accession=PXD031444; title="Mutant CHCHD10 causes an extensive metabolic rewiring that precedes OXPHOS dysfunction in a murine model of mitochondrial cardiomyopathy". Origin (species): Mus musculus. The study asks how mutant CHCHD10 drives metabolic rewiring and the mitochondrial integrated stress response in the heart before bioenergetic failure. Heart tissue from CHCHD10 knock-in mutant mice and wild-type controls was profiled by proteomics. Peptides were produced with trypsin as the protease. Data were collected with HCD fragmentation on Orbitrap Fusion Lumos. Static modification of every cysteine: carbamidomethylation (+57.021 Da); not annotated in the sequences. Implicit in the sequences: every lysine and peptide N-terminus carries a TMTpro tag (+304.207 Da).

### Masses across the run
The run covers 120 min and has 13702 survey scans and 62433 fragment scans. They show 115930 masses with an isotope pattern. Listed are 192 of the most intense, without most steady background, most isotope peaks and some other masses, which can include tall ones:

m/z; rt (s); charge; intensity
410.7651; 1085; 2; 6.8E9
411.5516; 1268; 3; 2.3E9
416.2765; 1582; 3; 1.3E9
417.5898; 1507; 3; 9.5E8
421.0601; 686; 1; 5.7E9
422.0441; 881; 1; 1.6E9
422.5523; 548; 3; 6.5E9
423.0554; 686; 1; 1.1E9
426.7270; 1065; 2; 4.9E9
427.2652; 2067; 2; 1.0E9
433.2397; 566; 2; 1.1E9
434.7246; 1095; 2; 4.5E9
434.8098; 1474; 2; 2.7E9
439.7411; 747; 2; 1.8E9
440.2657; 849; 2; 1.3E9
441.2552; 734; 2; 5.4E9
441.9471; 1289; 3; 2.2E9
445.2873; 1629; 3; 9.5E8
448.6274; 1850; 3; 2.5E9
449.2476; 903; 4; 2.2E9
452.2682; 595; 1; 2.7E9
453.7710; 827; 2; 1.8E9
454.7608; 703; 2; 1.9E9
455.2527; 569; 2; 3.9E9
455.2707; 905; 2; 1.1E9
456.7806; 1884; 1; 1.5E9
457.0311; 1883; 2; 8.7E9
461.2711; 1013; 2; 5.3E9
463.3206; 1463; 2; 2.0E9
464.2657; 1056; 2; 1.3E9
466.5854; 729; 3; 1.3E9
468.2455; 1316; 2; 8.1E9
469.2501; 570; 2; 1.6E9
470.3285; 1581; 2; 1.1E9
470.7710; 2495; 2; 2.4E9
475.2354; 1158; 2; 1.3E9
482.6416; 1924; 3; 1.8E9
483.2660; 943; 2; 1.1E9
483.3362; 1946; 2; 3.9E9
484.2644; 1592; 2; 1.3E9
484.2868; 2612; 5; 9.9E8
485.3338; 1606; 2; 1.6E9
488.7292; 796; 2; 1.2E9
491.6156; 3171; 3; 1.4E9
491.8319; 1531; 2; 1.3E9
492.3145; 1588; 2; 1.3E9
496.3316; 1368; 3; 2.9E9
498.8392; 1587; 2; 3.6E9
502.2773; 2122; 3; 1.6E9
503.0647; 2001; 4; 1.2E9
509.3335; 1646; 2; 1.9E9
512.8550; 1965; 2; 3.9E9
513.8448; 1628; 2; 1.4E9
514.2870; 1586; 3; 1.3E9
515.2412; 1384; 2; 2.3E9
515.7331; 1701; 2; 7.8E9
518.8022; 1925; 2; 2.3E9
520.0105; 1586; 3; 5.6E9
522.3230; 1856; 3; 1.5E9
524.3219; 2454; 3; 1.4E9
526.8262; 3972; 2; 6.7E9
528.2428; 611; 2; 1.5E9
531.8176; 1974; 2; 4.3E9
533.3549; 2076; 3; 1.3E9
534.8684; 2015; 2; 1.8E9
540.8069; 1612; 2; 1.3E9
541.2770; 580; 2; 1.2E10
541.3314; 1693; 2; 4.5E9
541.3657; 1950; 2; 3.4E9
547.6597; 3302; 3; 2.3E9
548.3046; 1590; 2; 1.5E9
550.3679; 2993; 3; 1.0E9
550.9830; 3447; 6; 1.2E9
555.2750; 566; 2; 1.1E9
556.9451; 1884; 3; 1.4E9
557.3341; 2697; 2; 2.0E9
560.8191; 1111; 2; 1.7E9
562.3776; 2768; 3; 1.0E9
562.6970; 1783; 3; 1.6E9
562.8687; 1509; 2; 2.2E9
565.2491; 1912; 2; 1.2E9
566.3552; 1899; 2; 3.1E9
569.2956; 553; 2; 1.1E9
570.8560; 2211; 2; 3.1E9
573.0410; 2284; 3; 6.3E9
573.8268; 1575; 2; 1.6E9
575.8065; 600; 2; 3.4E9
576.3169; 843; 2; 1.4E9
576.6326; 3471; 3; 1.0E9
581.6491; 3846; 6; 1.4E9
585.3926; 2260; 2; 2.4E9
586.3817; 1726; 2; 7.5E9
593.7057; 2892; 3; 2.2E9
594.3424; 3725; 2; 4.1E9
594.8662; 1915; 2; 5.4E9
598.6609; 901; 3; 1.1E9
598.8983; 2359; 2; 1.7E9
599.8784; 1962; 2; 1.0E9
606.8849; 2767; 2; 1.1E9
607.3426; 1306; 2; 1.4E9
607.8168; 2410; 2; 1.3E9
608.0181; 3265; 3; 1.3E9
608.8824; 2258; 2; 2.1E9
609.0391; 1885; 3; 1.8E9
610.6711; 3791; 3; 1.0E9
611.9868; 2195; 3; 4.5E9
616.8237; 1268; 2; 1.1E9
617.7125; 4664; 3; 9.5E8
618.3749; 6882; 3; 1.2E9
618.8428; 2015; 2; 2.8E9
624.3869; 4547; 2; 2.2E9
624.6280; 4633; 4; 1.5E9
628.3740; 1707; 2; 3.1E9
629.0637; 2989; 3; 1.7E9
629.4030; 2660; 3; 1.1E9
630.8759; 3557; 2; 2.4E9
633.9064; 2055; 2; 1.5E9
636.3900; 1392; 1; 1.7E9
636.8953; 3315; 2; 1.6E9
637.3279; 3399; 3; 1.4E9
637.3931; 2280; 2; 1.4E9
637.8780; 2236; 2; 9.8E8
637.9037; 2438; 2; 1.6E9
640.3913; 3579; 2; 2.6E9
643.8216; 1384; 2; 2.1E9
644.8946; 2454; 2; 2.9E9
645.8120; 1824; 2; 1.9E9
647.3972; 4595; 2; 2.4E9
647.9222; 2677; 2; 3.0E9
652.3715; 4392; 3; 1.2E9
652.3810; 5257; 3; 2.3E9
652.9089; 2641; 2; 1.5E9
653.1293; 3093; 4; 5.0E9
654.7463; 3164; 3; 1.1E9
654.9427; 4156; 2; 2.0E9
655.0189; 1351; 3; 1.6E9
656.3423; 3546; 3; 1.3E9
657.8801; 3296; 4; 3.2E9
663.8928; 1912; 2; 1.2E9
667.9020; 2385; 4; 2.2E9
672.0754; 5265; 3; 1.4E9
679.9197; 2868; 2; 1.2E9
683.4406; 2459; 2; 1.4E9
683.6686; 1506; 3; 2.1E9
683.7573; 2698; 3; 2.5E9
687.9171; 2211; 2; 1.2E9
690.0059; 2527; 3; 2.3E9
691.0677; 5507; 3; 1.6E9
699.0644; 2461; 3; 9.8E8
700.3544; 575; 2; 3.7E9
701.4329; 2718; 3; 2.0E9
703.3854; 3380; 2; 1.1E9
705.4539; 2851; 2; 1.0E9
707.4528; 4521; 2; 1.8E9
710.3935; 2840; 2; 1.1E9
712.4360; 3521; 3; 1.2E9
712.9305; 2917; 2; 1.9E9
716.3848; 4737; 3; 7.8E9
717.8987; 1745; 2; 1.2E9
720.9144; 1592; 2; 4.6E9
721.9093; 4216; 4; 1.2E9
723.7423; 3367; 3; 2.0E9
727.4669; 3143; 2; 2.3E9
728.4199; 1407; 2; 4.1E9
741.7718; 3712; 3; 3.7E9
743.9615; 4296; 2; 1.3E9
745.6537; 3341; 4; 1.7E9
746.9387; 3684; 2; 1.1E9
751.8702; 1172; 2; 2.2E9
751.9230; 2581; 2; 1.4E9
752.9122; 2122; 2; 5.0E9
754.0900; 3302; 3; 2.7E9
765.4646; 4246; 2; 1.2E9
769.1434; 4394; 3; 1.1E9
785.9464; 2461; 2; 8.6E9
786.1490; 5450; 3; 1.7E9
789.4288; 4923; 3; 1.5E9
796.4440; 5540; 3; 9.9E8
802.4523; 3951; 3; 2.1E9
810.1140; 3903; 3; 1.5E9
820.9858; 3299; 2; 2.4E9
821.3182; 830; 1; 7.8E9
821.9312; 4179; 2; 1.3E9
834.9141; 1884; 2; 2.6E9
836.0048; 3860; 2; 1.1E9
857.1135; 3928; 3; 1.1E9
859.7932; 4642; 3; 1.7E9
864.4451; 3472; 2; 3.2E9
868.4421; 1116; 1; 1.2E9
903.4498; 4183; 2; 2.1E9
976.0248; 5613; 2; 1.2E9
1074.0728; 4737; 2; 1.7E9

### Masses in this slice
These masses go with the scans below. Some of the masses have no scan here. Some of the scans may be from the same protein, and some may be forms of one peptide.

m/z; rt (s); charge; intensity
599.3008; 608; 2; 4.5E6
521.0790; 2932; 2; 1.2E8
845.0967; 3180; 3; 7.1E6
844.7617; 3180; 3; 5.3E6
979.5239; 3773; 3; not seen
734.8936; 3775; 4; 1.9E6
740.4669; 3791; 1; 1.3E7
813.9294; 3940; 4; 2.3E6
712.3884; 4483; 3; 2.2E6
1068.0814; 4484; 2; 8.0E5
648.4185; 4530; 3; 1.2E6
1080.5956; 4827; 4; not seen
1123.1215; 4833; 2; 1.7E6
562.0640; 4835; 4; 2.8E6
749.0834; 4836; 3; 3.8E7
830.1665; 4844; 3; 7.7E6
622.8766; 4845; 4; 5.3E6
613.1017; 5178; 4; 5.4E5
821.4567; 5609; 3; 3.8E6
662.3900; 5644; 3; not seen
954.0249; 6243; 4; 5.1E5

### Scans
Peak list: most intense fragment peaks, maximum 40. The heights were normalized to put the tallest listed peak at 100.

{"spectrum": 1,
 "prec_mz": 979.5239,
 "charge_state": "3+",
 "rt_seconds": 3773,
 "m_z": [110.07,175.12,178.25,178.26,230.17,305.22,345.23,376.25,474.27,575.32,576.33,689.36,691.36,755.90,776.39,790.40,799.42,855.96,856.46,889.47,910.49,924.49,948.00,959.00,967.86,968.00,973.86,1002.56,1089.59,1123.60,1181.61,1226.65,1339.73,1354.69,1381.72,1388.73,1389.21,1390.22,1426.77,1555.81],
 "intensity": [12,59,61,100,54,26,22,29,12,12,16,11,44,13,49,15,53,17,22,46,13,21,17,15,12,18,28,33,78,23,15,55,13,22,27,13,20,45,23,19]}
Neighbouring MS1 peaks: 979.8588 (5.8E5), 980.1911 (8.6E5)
First choice: AAEDKEEESLHSIISNTEAVR 0.99
From: Heat shock protein 75 kDa, mitochondrial (Trap1, Q9CQN1)
Ion assignments: 175.12 -> y1; 345.23 -> y3; 474.27 -> y4; 575.32 -> y5; 689.36 -> y6; 776.39 -> y7; 889.47 -> y8; 1002.56 -> y9; 1089.59 -> y10; 1226.65 -> y11; 1339.73 -> y12; 1426.77 -> y13; 1555.81 -> y14; 1123.60 -> y17++; 376.25 -> b1; 576.33 -> b3; 691.36 -> b4; 755.90 -> b8++; 799.42 -> b9++; 855.96 -> b10++; 924.49 -> b11++; 968.00 -> b12++; 1181.61 -> b16++; 790.40 -> b9-H2O++; 959.00 -> b12-H2O++; 973.86 -> precursor-NH3+++; 110.07 -> immonium H; 305.22 -> whole tag; 856.46 -> b10++ isotope

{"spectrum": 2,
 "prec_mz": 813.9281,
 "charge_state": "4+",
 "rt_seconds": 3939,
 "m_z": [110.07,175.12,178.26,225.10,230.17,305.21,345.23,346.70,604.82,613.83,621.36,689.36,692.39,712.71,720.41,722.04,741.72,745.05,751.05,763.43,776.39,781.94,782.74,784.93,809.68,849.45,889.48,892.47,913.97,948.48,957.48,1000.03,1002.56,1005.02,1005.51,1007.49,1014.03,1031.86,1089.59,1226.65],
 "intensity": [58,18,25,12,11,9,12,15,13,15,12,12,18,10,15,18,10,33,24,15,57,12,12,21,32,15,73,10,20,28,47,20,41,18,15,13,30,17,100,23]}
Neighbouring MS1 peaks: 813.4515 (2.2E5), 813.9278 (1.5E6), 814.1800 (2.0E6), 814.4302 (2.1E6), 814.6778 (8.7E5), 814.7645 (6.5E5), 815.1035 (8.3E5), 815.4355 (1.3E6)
Against scan 1, this peptide measures about 316.13 Da heavier. The peaks in common include scan 1's y1, y3, y6, y7, y8, y9, y10 and y11. Shifted by that mass, divided by the ion's charge: scan 1's b1 to 692.39 (b4 here), b3 to 892.47 (b6 here), b4 to 1007.49 (b7 here), b8++ to 913.97 (b11++ here), b9++ to 957.48 (b12++ here).
First choice: STQAAEDKEEESLHSIISNTEAVR 0.99
From: Heat shock protein 75 kDa, mitochondrial (Trap1, Q9CQN1)
Ion assignments: 175.12 -> y1; 345.23 -> y3; 689.36 -> y6; 776.39 -> y7; 889.48 -> y8; 1002.56 -> y9; 1089.59 -> y10; 1226.65 -> y11; 613.83 -> y11++; 621.36 -> b3; 692.39 -> b4; 763.43 -> b5; 892.47 -> b6; 1007.49 -> b7; 720.41 -> b8++; 784.93 -> b9++; 849.45 -> b10++; 913.97 -> b11++; 957.48 -> b12++; 1014.03 -> b13++; 722.04 -> b14+++; 751.05 -> b15+++; 604.82 -> y11-H2O++; 948.48 -> b12-H2O++; 1005.02 -> b13-H2O++; 1005.51 -> b13-NH3++; 809.68 -> precursor-NH3++++; 225.10 -> int(HS); 110.07 -> immonium H; 305.21 -> whole tag

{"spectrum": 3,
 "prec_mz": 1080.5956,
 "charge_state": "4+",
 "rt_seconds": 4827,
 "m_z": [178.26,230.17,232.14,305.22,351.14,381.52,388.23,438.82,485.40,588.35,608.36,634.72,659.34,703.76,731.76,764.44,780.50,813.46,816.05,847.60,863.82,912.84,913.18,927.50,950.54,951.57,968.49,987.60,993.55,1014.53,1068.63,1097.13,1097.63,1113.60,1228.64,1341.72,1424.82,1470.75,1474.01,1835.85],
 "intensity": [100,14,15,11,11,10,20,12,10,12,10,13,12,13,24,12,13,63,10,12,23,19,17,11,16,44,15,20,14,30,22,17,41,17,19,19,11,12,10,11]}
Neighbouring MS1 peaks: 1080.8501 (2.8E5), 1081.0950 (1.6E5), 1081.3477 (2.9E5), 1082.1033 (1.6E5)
First choice: RLITKPQNLNDAYGPPSNFLEIDVSNPQTVGVGR as its M+1 isotope 0.90
From: Sorting nexin-3 (Snx3, O70492)
Ion assignments: 232.14 -> y2; 388.23 -> y4; 588.35 -> y6; 813.46 -> y8; 927.50 -> y9; 1014.53 -> y10; 1113.60 -> y11; 1228.64 -> y12; 1341.72 -> y13; 1470.75 -> y14; 780.50 -> b8++; 951.57 -> b11++; 634.72 -> b11+++; 1068.63 -> b13++; 1097.13 -> b14++; 731.76 -> b14+++; 305.22 -> whole tag; 1097.63 -> b14++ isotope

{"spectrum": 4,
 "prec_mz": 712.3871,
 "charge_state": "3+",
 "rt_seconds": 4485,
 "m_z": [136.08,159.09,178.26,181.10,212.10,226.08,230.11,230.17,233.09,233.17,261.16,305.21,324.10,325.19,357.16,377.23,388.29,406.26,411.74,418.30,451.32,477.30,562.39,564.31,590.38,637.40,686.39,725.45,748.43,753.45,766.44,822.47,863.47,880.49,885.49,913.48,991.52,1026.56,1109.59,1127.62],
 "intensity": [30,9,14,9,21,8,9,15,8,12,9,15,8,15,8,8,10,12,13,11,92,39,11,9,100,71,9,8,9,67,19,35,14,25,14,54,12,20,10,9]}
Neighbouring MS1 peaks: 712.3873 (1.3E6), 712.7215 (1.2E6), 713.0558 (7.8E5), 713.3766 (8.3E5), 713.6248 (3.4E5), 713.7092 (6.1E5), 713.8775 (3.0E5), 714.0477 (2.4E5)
First choice: TAIYCLTQNEWK 0.99
From: DCN1-like protein 2 (Dcun1d2, Q8BZJ7)
Ion assignments: 451.32 -> y1; 637.40 -> y2; 766.44 -> y3; 880.49 -> y4; 1109.59 -> y6; 406.26 -> b1; 477.30 -> b2; 590.38 -> b3; 753.45 -> b4; 913.48 -> b5; 1026.56 -> b6; 1127.62 -> b7; 748.43 -> y3-H2O; 863.47 -> y4-NH3; 991.52 -> y5-NH3; 562.39 -> a3; 725.45 -> a4; 885.49 -> a5; 212.10 -> int(TQ-H2O); 230.11 -> int(TQ); 324.10 -> int(YC); 136.08 -> immonium Y; 159.09 -> immonium W; 305.21 -> whole tag

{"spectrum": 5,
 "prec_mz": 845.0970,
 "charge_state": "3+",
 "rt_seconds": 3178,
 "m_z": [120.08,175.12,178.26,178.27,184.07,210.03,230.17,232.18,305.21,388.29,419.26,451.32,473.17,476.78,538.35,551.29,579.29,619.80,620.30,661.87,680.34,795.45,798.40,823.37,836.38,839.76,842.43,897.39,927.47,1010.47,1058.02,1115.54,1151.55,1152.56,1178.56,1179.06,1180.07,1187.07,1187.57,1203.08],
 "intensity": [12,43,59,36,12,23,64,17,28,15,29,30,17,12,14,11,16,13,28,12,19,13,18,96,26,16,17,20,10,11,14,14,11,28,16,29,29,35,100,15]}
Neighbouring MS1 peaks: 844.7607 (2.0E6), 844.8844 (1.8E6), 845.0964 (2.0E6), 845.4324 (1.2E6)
First choice: NCTCGLAEELEREQSK as its M+1 isotope 0.99
From: Anamorsin (Ciapin1, Q8WTY4)
Ion assignments: 451.32 -> y1; 538.35 -> y2; 795.45 -> y4; 661.87 -> y8++; 419.26 -> b1; 579.29 -> b2; 680.34 -> b3; 897.39 -> b5; 1010.47 -> b6; 551.29 -> a2; 305.21 -> whole tag

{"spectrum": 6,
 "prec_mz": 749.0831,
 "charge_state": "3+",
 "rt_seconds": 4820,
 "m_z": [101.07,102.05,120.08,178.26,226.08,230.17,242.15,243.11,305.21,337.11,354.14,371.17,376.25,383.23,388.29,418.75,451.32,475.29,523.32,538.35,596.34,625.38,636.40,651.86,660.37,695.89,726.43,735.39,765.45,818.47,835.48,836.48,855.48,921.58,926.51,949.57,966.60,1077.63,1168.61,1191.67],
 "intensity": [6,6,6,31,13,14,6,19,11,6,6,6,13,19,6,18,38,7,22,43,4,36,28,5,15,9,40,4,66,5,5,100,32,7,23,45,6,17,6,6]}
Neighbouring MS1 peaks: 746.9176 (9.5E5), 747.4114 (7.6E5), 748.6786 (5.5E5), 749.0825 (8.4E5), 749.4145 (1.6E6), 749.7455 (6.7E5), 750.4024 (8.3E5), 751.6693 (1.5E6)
First choice: AFLEALQNQAETSSK 0.99
From: Heat shock protein 75 kDa, mitochondrial (Trap1, Q9CQN1)
Ion assignments: 451.32 -> y1; 538.35 -> y2; 625.38 -> y3; 726.43 -> y4; 855.48 -> y5; 926.51 -> y6; 1168.61 -> y8; 376.25 -> b1; 523.32 -> b2; 636.40 -> b3; 765.45 -> b4; 836.48 -> b5; 949.57 -> b6; 1077.63 -> b7; 1191.67 -> b8; 818.47 -> b5-H2O; 921.58 -> a6; 242.15 -> int(LQ); 243.11 -> int(QN); 371.17 -> int(QNQ); 101.07 -> immonium Q; 102.05 -> immonium E; 120.08 -> immonium F; 305.21 -> whole tag

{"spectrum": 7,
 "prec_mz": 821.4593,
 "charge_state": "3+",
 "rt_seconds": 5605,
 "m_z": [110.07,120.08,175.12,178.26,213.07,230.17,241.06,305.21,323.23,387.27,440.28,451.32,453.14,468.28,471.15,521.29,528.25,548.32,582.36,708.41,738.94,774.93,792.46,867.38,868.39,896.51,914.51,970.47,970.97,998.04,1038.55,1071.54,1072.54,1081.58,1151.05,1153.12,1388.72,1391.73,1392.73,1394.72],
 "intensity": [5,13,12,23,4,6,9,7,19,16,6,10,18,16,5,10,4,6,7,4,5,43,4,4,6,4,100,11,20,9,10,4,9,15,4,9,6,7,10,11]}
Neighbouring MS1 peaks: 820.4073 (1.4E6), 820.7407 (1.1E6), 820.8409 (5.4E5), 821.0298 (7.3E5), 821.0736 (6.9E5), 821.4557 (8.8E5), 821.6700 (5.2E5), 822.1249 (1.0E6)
First choice: YPVAGFRPLQDPPFADLVR 0.90
From: E3 ubiquitin-protein ligase RNF123 (Rnf123, Q5XPI3)
Ion assignments: 175.12 -> y1; 387.27 -> y3; 914.51 -> y8; 998.04 -> y18++; 468.28 -> b1; 792.46 -> b5; 548.32 -> b7++; 774.93 -> b11++; 1038.55 -> b16++; 896.51 -> y8-H2O; 708.41 -> b10-H2O++; 440.28 -> a1; 528.25 -> int(PPFAD); 120.08 -> immonium F; 305.21 -> whole tag

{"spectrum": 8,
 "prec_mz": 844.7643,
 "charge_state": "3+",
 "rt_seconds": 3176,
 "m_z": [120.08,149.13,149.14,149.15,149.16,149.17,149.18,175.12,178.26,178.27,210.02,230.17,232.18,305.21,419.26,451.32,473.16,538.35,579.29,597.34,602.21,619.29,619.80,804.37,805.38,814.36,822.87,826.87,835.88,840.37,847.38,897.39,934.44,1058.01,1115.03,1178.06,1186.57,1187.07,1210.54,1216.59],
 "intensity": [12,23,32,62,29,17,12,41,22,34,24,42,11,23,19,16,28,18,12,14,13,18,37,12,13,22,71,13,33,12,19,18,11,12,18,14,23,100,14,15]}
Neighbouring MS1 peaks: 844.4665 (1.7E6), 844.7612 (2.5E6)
First choice: NCTCGLAEELEREQSK 0.90
From: Anamorsin (Ciapin1, Q8WTY4)
Ion assignments: 451.32 -> y1; 538.35 -> y2; 597.34 -> y7++; 419.26 -> b1; 579.29 -> b2; 840.37 -> b4; 897.39 -> b5; 1210.54 -> b8; 305.21 -> whole tag

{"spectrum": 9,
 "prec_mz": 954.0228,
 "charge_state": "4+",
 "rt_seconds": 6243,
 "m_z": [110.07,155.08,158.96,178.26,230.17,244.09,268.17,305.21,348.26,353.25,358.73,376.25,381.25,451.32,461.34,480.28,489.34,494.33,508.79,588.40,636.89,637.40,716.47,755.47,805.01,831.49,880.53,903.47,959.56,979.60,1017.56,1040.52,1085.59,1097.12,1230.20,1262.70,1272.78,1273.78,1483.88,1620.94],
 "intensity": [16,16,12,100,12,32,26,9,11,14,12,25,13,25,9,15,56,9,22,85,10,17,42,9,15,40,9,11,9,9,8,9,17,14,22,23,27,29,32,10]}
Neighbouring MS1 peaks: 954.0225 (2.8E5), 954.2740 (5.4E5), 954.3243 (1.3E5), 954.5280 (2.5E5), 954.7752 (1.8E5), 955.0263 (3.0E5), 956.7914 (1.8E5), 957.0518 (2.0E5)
First choice: AIVQDQGCLP[+15.9949]GLILFMDHPNPPVVHSALLALR as its M+1 isotope 0.60; or AIVQDQGCLPGLILFM[+15.9949]DHPNPPVVHSALLALR as its M+1 isotope 0.30
From: Armadillo repeat-containing protein 1 (Armc1, Q9D7A8)
Ion assignments (top candidate): 880.53 -> y8; 979.60 -> y9; 1272.78 -> y12; 636.89 -> y12++; 1483.88 -> y14; 1620.94 -> y15; 376.25 -> b1; 489.34 -> b2; 588.40 -> b3; 716.47 -> b4; 831.49 -> b5; 348.26 -> a1; 461.34 -> a2; 244.09 -> int(QD); 110.07 -> immonium H; 305.21 -> whole tag; 637.40 -> y12++ isotope; 1273.78 -> y12 isotope

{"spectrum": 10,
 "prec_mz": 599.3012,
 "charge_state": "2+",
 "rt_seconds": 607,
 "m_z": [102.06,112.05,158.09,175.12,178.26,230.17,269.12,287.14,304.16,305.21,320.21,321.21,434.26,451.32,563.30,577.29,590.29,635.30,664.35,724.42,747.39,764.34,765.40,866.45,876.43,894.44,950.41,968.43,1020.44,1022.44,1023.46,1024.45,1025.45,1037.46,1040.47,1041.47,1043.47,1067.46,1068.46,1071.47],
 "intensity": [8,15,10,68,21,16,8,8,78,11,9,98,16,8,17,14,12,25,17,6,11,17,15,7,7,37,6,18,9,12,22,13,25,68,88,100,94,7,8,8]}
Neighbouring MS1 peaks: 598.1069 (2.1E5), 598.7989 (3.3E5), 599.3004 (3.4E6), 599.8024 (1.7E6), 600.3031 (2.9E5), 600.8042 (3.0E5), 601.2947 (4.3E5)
First choice: EETTEER 0.99
From: E3 ubiquitin-protein ligase RNF123 (Rnf123, Q5XPI3)
Ion assignments: 175.12 -> y1; 304.16 -> y2; 635.30 -> y5; 764.34 -> y6; 434.26 -> b1; 563.30 -> b2; 664.35 -> b3; 765.40 -> b4; 894.44 -> b5; 158.09 -> y1-NH3; 287.14 -> y2-NH3; 747.39 -> b4-H2O; 876.43 -> b5-H2O; 866.45 -> a5; 590.29 -> precursor-H2O++; 102.06 -> immonium E; 305.21 -> whole tag

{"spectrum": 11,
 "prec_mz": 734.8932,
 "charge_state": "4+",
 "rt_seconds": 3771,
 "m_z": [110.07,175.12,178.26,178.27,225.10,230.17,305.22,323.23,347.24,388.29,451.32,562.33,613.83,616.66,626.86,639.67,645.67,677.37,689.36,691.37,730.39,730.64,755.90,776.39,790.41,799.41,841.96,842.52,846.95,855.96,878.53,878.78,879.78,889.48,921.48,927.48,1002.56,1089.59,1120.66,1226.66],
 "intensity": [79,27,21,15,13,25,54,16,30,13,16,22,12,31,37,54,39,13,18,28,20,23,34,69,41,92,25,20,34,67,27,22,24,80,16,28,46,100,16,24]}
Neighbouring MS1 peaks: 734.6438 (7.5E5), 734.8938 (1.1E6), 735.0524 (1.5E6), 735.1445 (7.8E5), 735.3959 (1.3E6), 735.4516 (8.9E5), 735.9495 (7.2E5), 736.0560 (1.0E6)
Same neutral mass as scan 1, in a different charge state and at about the same time. Recurring here: that scan's b10++, y1, y6, y7, y8, y9, y10 and y11.
First choice: AAEDKEEESLHSIISNTEAVR 0.99
From: Heat shock protein 75 kDa, mitochondrial (Trap1, Q9CQN1)
Ion assignments: 175.12 -> y1; 689.36 -> y6; 776.39 -> y7; 889.48 -> y8; 1002.56 -> y9; 1089.59 -> y10; 1226.66 -> y11; 613.83 -> y11++; 562.33 -> b5++; 626.86 -> b6++; 755.90 -> b8++; 799.41 -> b9++; 855.96 -> b10++; 616.66 -> b11+++; 645.67 -> b12+++; 921.48 -> b20+++; 790.41 -> b9-H2O++; 846.95 -> b10-H2O++; 730.39 -> precursor-H2O++++; 730.64 -> precursor-NH3++++; 225.10 -> int(HS); 110.07 -> immonium H; 305.22 -> whole tag

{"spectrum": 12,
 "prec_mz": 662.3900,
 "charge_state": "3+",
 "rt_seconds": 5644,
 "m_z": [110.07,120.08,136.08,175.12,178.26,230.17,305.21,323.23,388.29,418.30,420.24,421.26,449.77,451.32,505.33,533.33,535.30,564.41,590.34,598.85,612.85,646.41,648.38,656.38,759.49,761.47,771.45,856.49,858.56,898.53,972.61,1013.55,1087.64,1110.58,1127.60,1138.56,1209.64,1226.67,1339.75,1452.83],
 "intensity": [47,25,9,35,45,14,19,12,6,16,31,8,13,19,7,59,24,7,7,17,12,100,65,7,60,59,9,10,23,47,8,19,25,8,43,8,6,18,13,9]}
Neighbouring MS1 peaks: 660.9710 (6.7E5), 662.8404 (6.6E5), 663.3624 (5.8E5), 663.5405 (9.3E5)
First choice: DILLVNDHLLNFVR 0.99
From: Sister chromatid cohesion protein PDS5 homolog B (Pds5b, Q4VA53)
Ion assignments: 175.12 -> y1; 421.26 -> y3; 535.30 -> y4; 648.38 -> y5; 761.47 -> y6; 898.53 -> y7; 449.77 -> y7++; 1013.55 -> y8; 1127.60 -> y9; 1226.67 -> y10; 1339.75 -> y11; 1452.83 -> y12; 420.24 -> b1; 533.33 -> b2; 646.41 -> b3; 759.49 -> b4; 858.56 -> b5; 972.61 -> b6; 1087.64 -> b7; 612.85 -> b8++; 856.49 -> b12++; 1110.58 -> y9-NH3; 1209.64 -> y10-NH3; 505.33 -> a2; 656.38 -> precursor-H2O+++; 110.07 -> immonium H; 120.08 -> immonium F; 305.21 -> whole tag

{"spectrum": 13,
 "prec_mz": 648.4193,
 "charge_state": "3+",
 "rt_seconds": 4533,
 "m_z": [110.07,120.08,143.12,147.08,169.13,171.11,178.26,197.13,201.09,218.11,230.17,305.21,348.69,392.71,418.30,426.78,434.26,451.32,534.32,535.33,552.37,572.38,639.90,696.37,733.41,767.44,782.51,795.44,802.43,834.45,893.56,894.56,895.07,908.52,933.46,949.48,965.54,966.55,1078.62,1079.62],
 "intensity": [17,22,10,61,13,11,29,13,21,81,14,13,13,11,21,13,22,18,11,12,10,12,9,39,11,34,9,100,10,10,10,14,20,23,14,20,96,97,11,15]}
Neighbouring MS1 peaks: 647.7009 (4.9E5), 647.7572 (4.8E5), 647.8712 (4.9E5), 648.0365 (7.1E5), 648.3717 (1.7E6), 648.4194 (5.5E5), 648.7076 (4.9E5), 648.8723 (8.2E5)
First choice: KDILAELTK 0.90
From: E3 ubiquitin-protein ligase RNF123 (Rnf123, Q5XPI3)
Ion assignments: 451.32 -> y1; 552.37 -> y2; 426.78 -> b2++; 639.90 -> b6++; 535.33 -> y2-NH3; 305.21 -> whole tag

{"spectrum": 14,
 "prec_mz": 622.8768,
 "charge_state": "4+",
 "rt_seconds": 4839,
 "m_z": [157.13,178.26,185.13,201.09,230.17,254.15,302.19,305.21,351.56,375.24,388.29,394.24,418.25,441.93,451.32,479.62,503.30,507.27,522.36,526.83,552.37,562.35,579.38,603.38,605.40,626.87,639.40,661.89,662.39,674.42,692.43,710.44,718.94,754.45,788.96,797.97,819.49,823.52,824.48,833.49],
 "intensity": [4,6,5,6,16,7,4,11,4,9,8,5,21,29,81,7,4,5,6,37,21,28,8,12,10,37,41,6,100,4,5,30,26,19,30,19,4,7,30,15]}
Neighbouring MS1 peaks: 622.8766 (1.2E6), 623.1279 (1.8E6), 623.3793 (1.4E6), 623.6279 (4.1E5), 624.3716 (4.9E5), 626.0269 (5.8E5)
First choice: SDLKAEALASAIASTK 0.99
From: Armadillo repeat-containing protein 1 (Armc1, Q9D7A8)
Ion assignments: 451.32 -> y1; 552.37 -> y2; 639.40 -> y3; 710.44 -> y4; 823.52 -> y5; 507.27 -> b2; 526.83 -> b4++; 562.35 -> b5++; 626.87 -> b6++; 662.39 -> b7++; 718.94 -> b8++; 754.45 -> b9++; 797.97 -> b10++; 833.49 -> b11++; 692.43 -> y4-H2O; 788.96 -> b10-H2O++; 824.48 -> b11-H2O++; 157.13 -> int(AL-CO); 185.13 -> int(AL); 201.09 -> int(AE); 305.21 -> whole tag

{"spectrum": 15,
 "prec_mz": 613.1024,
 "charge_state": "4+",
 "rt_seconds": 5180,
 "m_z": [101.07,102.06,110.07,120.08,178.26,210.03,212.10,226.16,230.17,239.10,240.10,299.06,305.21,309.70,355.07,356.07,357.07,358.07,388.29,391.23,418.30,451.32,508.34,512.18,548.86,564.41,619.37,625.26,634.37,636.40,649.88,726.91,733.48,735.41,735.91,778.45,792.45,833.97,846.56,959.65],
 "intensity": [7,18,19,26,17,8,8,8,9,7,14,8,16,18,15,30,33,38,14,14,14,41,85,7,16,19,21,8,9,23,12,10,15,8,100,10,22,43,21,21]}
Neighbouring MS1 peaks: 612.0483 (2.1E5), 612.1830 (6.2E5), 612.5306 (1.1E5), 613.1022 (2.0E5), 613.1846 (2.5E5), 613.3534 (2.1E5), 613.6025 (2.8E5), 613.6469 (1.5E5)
First choice: LLTTILHSDGDLTEQGK 0.99
From: Sister chromatid cohesion protein PDS5 homolog B (Pds5b, Q4VA53)
Ion assignments: 451.32 -> y1; 226.16 -> y1++; 508.34 -> y2; 636.40 -> y3; 418.30 -> b1; 733.48 -> b4; 846.56 -> b5; 959.65 -> b6; 548.86 -> b7++; 649.88 -> b9++; 735.91 -> b11++; 792.45 -> b12++; 619.37 -> y3-NH3; 726.91 -> b11-H2O++; 833.97 -> b13-H2O++; 101.07 -> immonium Q; 102.06 -> immonium E; 110.07 -> immonium H; 305.21 -> whole tag

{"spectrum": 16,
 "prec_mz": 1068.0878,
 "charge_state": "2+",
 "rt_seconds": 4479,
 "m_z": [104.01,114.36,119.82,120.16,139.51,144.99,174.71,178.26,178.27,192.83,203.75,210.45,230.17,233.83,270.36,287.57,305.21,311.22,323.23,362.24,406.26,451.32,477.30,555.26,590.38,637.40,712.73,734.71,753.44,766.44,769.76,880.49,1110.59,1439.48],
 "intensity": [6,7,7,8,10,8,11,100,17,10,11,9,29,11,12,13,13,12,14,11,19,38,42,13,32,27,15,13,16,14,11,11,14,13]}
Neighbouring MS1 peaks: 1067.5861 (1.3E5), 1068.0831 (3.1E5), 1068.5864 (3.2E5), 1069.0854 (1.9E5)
Same neutral mass as scan 4, in a different charge state and at about the same time. Shared peaks include that scan's b1, b2, b3, b4, y1, y2, y3 and y4.
First choice: TAIYCLTQNEWK 0.90
From: DCN1-like protein 2 (Dcun1d2, Q8BZJ7)
Ion assignments: 451.32 -> y1; 637.40 -> y2; 766.44 -> y3; 880.49 -> y4; 406.26 -> b1; 477.30 -> b2; 590.38 -> b3; 753.44 -> b4; 305.21 -> whole tag

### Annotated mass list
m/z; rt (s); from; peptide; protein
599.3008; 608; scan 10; EETTEER; Rnf123
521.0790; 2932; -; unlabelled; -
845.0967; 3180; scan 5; NCTCGLAEELEREQSK as its M+1 isotope; Ciapin1
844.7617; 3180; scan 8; NCTCGLAEELEREQSK; Ciapin1
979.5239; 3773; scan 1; AAEDKEEESLHSIISNTEAVR; Trap1
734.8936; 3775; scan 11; AAEDKEEESLHSIISNTEAVR; Trap1
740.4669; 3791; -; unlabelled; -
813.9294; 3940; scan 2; STQAAEDKEEESLHSIISNTEAVR; Trap1
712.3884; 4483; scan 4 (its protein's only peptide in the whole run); TAIYCLTQNEWK; Dcun1d2 (rests on one peptide)
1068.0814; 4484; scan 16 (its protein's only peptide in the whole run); TAIYCLTQNEWK; Dcun1d2 (rests on one peptide)
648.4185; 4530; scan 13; KDILAELTK; Rnf123
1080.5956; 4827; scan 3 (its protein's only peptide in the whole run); RLITKPQNLNDAYGPPSNFLEIDVSNPQTVGVGR as its M+1 isotope; Snx3 (rests on one peptide)
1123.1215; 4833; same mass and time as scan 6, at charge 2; AFLEALQNQAETSSK; Trap1
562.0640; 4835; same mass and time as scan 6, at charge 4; AFLEALQNQAETSSK; Trap1
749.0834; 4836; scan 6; AFLEALQNQAETSSK; Trap1
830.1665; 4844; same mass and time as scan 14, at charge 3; SDLKAEALASAIASTK; Armc1
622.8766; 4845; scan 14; SDLKAEALASAIASTK; Armc1
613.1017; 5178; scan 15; LLTTILHSDGDLTEQGK; Pds5b
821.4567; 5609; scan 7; YPVAGFRPLQDPPFADLVR; Rnf123
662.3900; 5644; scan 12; DILLVNDHLLNFVR; Pds5b
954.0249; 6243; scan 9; AIVQDQGCLP[+15.9949]GLILFMDHPNPPVVHSALLALR as its M+1 isotope (site uncertain); Armc1

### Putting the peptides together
- Scans 1, 2, 6 and 11: 3 peptides of Heat shock protein 75 kDa, mitochondrial (Trap1, Q9CQN1). These scans cover residues 61-84 and 184-198 of its 706 residues.
- Scans 7, 10 and 13: 3 peptides of E3 ubiquitin-protein ligase RNF123 (Rnf123, Q5XPI3). These scans cover residues 256-274, 474-480 and 798-806 of its 1314 residues.
- Scans 9 and 14: 2 peptides of Armadillo repeat-containing protein 1 (Armc1, Q9D7A8). These scans cover residues 33-64 and 189-204 of its 282 residues.
- Scans 12 and 15: 2 peptides of Sister chromatid cohesion protein PDS5 homolog B (Pds5b, Q4VA53). These scans cover residues 381-394 and 853-869 of its 1446 residues.